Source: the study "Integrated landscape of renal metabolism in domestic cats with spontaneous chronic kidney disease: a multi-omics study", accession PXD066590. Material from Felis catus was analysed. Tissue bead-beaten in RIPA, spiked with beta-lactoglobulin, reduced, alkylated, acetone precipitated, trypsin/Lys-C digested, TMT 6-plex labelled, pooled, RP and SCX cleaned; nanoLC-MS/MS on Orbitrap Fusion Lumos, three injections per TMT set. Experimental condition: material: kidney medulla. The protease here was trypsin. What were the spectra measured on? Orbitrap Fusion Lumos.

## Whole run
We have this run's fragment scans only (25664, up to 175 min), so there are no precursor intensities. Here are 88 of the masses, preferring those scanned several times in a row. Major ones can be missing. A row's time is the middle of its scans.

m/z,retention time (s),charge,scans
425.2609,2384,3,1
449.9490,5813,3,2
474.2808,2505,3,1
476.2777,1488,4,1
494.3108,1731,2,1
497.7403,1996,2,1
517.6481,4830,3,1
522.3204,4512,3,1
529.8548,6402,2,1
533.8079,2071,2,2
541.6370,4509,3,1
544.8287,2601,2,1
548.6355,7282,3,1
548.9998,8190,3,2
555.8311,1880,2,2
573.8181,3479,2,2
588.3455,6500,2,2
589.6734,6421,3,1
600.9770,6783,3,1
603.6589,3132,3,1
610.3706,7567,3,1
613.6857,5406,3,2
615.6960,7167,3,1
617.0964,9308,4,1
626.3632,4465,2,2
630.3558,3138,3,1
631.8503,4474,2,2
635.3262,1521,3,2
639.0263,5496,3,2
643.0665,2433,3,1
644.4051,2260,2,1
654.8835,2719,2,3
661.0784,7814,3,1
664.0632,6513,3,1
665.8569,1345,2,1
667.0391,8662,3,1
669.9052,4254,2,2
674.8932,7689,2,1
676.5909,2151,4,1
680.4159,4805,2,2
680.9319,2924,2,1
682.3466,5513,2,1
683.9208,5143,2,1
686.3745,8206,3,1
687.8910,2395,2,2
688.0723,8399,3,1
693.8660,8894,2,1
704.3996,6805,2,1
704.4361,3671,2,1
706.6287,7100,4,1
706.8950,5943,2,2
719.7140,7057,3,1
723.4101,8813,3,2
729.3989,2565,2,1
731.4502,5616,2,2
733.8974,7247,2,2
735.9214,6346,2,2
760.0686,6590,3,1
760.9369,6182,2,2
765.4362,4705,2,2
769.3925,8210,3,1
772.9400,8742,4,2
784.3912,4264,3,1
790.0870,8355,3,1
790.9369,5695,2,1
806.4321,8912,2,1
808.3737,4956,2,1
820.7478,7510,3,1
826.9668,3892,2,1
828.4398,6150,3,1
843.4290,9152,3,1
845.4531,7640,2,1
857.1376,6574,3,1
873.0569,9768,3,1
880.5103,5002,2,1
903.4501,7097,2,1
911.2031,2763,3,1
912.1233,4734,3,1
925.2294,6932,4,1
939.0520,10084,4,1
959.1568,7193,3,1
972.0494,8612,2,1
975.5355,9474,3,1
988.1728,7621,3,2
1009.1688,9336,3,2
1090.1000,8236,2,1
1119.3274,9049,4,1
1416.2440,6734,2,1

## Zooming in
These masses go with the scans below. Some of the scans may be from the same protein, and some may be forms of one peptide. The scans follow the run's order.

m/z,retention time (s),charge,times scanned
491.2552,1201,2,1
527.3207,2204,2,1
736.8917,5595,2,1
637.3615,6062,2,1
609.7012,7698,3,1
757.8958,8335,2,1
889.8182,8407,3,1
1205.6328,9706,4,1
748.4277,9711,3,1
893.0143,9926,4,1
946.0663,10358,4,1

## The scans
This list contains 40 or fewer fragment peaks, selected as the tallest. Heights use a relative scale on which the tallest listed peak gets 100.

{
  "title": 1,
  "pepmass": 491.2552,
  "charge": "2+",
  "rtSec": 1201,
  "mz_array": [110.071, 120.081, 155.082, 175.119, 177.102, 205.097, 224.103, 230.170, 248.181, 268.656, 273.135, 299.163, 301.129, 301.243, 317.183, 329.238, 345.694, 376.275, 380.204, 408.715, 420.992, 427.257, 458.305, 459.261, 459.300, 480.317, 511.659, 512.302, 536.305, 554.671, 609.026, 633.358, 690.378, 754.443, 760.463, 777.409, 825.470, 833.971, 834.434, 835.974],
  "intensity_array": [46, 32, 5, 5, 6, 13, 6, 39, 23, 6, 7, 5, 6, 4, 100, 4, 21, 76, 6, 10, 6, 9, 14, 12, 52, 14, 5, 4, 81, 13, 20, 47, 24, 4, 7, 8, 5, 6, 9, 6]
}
Suggested sequence: FGSGPC[Carbamidomethyl]K[TMT6plex]
Conf.: confident
Fragment matches: {"Imm-F": 120.081, "internal GP": 155.082, "a2": 177.102, "b2": 205.097, "tag ion": 230.170, "y4^2": 345.694, "y1": 376.275, "y5-H2O^2": 380.204, "y6-H2O^2": 408.715, "y2": 536.305, "y3": 633.358, "y4": 690.378, "y5": 777.409, "y6": 834.434}

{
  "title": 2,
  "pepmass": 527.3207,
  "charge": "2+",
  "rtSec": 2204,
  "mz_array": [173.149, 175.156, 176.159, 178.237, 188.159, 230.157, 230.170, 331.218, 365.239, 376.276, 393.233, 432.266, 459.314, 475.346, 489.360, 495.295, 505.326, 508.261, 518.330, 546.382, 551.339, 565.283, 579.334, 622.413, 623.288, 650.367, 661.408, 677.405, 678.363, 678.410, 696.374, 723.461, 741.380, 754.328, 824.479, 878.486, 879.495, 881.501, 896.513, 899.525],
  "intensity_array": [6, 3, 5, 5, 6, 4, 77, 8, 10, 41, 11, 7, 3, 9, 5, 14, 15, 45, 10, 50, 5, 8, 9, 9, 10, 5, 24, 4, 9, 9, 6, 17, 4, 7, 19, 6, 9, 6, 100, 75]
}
Suggested sequence: unidentified

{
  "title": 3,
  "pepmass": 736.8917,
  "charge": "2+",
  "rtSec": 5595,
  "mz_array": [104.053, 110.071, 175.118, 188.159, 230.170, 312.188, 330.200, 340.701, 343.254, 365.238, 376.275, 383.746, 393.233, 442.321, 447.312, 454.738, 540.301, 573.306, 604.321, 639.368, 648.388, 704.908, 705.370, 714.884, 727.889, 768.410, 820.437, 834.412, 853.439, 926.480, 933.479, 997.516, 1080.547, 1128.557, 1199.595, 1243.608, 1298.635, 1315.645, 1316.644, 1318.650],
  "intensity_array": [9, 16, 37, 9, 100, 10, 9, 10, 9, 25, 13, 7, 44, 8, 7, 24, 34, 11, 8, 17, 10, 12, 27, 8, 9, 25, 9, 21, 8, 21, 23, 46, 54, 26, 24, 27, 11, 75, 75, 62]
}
Suggested sequence: [TMT6plex]-YFVETGAMAVR
Conf.: confident
Fragment matches: {"Imm-M": 104.053, "y1": 175.118, "tag ion": 230.170, "a1": 365.238, "b1": 393.233, "b2": 540.301, "y6": 604.321, "b3": 639.368, "y7": 705.370, "p-H2O^2": 727.889, "b4": 768.410, "y8": 834.412, "b6": 926.480, "y9": 933.479, "b7": 997.516, "y10": 1080.547, "b8": 1128.557, "b9": 1199.595}

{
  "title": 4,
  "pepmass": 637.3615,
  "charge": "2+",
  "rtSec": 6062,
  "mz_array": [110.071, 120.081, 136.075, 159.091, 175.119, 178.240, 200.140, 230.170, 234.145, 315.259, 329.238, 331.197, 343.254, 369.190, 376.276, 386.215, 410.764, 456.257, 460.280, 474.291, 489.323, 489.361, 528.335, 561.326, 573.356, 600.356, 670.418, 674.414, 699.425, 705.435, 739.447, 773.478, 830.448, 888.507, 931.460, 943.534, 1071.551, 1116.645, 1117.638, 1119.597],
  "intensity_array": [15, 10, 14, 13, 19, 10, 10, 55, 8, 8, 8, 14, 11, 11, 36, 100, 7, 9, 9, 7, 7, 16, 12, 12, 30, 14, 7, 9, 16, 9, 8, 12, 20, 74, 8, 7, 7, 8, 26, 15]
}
Suggested sequence: [TMT6plex]-IMSIVDPNR
Conf.: confident
Fragment matches: {"y1": 175.119, "tag ion": 230.170, "a1": 315.259, "b1": 343.254, "y3-NH3": 369.190, "y3": 386.215, "b2": 474.291, "b3": 561.326, "b4": 674.414, "b5": 773.478, "b6": 888.507, "y8": 931.460}

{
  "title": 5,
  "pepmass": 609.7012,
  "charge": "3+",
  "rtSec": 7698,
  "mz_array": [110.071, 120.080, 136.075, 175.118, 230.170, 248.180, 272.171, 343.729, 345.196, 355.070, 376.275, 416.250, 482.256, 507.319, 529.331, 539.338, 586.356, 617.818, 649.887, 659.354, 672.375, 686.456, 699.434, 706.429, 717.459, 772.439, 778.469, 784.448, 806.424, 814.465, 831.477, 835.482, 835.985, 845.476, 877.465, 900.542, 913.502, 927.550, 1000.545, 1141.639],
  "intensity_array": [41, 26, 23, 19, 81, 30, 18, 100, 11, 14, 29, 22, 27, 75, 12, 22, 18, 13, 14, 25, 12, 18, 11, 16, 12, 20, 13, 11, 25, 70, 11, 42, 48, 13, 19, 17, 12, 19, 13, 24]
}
Suggested sequence: [TMT6plex]-WIGLDLVN[Deamidated]GK[TMT6plex]PR
Conf.: confident
Fragment matches: {"y1": 175.118, "tag ion": 230.170, "y2": 272.171, "y4^2": 343.729, "b1": 416.250, "y7^2": 507.319, "b2": 529.331, "b3": 586.356, "y10^2": 649.887, "y4": 686.456, "b4": 699.434, "y11^2": 706.429, "b10^2": 778.469, "y5-NH3": 784.448, "b5": 814.465, "y6": 900.542, "b6": 927.550, "b8": 1141.639}

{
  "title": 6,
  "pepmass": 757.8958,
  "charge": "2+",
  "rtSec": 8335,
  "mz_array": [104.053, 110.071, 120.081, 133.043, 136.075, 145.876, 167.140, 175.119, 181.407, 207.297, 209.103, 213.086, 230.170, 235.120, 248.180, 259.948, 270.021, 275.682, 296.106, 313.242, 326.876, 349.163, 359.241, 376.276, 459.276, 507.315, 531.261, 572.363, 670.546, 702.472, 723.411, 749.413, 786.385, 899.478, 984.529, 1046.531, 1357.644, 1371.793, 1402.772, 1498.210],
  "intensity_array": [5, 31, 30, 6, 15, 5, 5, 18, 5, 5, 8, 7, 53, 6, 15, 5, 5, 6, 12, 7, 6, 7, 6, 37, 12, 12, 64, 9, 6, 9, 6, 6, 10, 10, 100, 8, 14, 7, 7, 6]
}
Suggested sequence: [TMT6plex]-EGDPGTIFFFR
Conf.: leaning
Fragment matches: {"Imm-F": 120.081, "y1": 175.119, "internal DP": 213.086, "tag ion": 230.170, "b3": 531.261, "b6": 786.385, "b7": 899.478, "y8": 984.529, "b8": 1046.531}

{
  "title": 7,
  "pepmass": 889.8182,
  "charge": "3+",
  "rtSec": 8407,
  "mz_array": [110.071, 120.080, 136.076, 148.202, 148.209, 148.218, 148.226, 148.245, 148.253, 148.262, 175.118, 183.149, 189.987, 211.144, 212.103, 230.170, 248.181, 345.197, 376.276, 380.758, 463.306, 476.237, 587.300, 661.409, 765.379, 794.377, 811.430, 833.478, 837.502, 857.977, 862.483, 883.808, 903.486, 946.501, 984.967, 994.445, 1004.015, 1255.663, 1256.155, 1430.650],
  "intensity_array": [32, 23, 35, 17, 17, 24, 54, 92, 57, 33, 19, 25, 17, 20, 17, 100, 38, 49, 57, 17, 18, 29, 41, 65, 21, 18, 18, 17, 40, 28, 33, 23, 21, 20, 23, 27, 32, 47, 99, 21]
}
Suggested sequence: [TMT6plex]-DMAAFNDRPIIFALSNPTSK[TMT6plex] with an M+1 precursor
Conf.: fairly confident
Fragment matches: {"Imm-F": 120.080, "tag ion": 230.170, "b1": 345.197, "y1": 376.276, "y2": 463.306, "b2": 476.237, "y4": 661.409, "b5": 765.379, "y6": 862.483, "p-NH3^3": 883.808, "b15^2": 946.501, "b7": 994.445}

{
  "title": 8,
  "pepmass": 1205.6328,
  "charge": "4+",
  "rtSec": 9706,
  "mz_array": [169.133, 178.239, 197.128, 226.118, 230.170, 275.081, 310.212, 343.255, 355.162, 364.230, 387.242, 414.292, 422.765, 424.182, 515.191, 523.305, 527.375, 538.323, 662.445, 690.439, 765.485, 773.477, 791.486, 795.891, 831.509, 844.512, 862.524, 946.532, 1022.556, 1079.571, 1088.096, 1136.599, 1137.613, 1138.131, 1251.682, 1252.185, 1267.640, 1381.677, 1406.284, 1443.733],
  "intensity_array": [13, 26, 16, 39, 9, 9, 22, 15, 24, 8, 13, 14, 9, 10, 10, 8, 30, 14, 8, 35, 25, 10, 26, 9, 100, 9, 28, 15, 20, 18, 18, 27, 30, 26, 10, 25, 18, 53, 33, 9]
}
Suggested sequence: [TMT6plex]-LALYTAC[Carbamidomethyl]GGMNPQEC[Carbamidomethyl]LPVILDVGTENEDLLK[TMT6plex]DPLYIGLR
Conf.: fairly confident
Fragment matches: {"internal PV-CO": 169.133, "internal PV": 197.128, "internal PQ": 226.118, "tag ion": 230.170, "internal C[Carbamidomethyl]GG": 275.081, "internal LPV": 310.212, "b1": 343.255, "internal PQE": 355.162, "b2": 414.292, "internal PQEC[Carbamidomethyl]": 515.191, "b3": 527.375, "internal PVILD": 538.323, "a4": 662.445, "b4": 690.439, "y11^2": 765.485, "b5-H2O": 773.477, "b5": 791.486, "y7": 831.509, "b6-H2O": 844.512, "b6": 862.524, "y8": 946.532, "b7": 1022.556, "b8": 1079.571, "y17^2": 1088.096, "b9": 1136.599, "y20^2": 1251.682, "y20^2 M+1": 1252.185, "b10": 1267.640, "b11": 1381.677, "y23^2": 1406.284}

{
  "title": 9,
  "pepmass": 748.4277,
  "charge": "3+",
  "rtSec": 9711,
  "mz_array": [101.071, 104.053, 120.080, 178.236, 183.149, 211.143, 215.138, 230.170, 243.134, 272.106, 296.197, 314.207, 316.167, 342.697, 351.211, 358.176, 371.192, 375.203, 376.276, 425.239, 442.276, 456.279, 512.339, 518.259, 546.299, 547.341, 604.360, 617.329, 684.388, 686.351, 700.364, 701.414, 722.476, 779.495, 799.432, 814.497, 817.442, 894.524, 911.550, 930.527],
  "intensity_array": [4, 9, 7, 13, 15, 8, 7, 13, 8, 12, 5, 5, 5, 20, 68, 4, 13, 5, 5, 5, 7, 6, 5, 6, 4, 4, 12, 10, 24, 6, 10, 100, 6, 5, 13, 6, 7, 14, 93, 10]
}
Suggested sequence: LEQFVSILMASIPLPGK[TMT6plex]GN
Conf.: confident
Fragment matches: {"Imm-Q": 101.071, "Imm-M": 104.053, "Imm-F": 120.080, "internal IP-CO": 183.149, "internal IP": 211.143, "a2": 215.138, "tag ion": 230.170, "b2": 243.134, "internal SIL-H2O": 296.197, "internal SIL": 314.207, "internal LMA": 316.167, "y5-NH3^2": 342.697, "y5^2": 351.211, "b3": 371.192, "internal QFV": 375.203, "y7^2": 456.279, "internal PGK[TMT6plex]": 512.339, "b4": 518.259, "y3": 547.341, "y4": 604.360, "b5": 617.329, "y5-NH3": 684.388, "b6-H2O": 686.351, "y5": 701.414, "internal PLPGK[TMT6plex]": 722.476, "internal PLPGK[TMT6plex]G": 779.495, "b7-H2O": 799.432, "y6": 814.497, "b7": 817.442, "y7-NH3": 894.524, "y7": 911.550, "b8": 930.527}

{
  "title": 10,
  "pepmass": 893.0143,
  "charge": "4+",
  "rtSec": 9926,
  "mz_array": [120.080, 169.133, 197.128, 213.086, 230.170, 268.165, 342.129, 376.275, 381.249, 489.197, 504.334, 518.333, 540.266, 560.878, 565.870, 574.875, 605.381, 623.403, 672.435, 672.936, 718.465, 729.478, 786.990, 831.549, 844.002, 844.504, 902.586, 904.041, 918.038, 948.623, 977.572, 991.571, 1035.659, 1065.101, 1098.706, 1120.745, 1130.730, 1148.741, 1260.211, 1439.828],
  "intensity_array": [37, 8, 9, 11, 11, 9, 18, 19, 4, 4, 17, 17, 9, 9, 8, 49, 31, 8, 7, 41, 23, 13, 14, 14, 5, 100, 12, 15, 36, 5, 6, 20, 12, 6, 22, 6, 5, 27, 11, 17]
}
Suggested sequence: [TMT6plex]-K[TMT6plex]LTFSIPVIDDFFFPDEPVALLTQK[TMT6plex] with an M+1 precursor
Conf.: confident
Fragment matches: {"Imm-F": 120.080, "internal PV-CO": 169.133, "internal PV": 197.128, "internal PD": 213.086, "tag ion": 230.170, "internal PVA": 268.165, "internal PDE": 342.129, "y1": 376.275, "internal PVAL": 381.249, "internal FPDE": 489.197, "y2": 504.334, "b5^2": 518.333, "internal PVIDD": 540.266, "b6-H2O^2": 565.870, "b6^2": 574.875, "y3": 605.381, "b7^2": 623.403, "b8^2": 672.936, "y4": 718.465, "b9^2": 729.478, "b10^2": 786.990, "y5": 831.549, "b11^2": 844.504, "y6": 902.586, "b12^2": 918.038, "b4": 948.623, "b13^2": 991.571, "b5": 1035.659, "b14^2": 1065.101, "y8": 1098.706, "a6": 1120.745, "b6-H2O": 1130.730, "b6": 1148.741, "y11": 1439.828}

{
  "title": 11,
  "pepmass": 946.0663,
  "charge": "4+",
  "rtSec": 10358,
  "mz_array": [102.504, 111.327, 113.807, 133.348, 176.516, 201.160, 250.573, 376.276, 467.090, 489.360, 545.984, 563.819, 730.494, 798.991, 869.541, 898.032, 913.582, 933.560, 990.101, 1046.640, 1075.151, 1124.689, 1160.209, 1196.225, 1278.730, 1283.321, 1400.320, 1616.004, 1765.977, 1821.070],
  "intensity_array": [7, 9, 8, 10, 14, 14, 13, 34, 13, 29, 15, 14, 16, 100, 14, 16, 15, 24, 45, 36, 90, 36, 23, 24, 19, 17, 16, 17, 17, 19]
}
Suggested sequence: [TMT6plex]-NLEAIVQEIK[TMT6plex]PTALIGVAAIGGAFSEQILK[TMT6plex]
Conf.: fairly confident
Fragment matches: {"y1": 376.276, "y2": 489.360, "b10^2": 798.991, "b12^2": 898.032, "b13^2": 933.560, "b14^2": 990.101, "b15^2": 1046.640, "b16^2": 1075.151, "b17^2": 1124.689, "b18^2": 1160.209, "y10": 1278.730}

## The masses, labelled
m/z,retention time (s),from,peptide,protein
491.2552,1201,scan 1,FGSGPC[Carbamidomethyl]K[TMT6plex],APMAP
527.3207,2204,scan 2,unknown,-
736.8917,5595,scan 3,[TMT6plex]-YFVETGAMAVR,TCP1
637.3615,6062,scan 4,[TMT6plex]-IMSIVDPNR,ACTN1
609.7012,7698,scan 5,[TMT6plex]-WIGLDLVN[Deamidated]GK[TMT6plex]PR,TCP1
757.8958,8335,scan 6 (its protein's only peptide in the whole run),[TMT6plex]-EGDPGTIFFFR (uncertain),"RMND1, if the peptide is right (rests on one peptide)"
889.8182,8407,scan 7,[TMT6plex]-DMAAFNDRPIIFALSNPTSK[TMT6plex] with an M+1 precursor,ME1
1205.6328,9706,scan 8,[TMT6plex]-LALYTAC[Carbamidomethyl]GGMNPQEC[Carbamidomethyl]LPVILDVGTENEDLLK[TMT6plex]DPLYIGLR,ME1
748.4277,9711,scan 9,LEQFVSILMASIPLPGK[TMT6plex]GN,PNP
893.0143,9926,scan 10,[TMT6plex]-K[TMT6plex]LTFSIPVIDDFFFPDEPVALLTQK[TMT6plex] with an M+1 precursor,CES5A
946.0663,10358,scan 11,[TMT6plex]-NLEAIVQEIK[TMT6plex]PTALIGVAAIGGAFSEQILK[TMT6plex],ME1

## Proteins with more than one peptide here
- Scans 3 and 5: 2 peptides of T-complex protein 1 subunit alpha (TCP1, A0ABI7Z4U7). These scans cover residues 313-323 and 499-510 of its 570 residues.
- Scans 7, 8 and 11: 3 peptides of Malic enzyme (ME1, A0ABI7X4M8). These scans cover residues 186-224 and 375-424 of its 584 residues.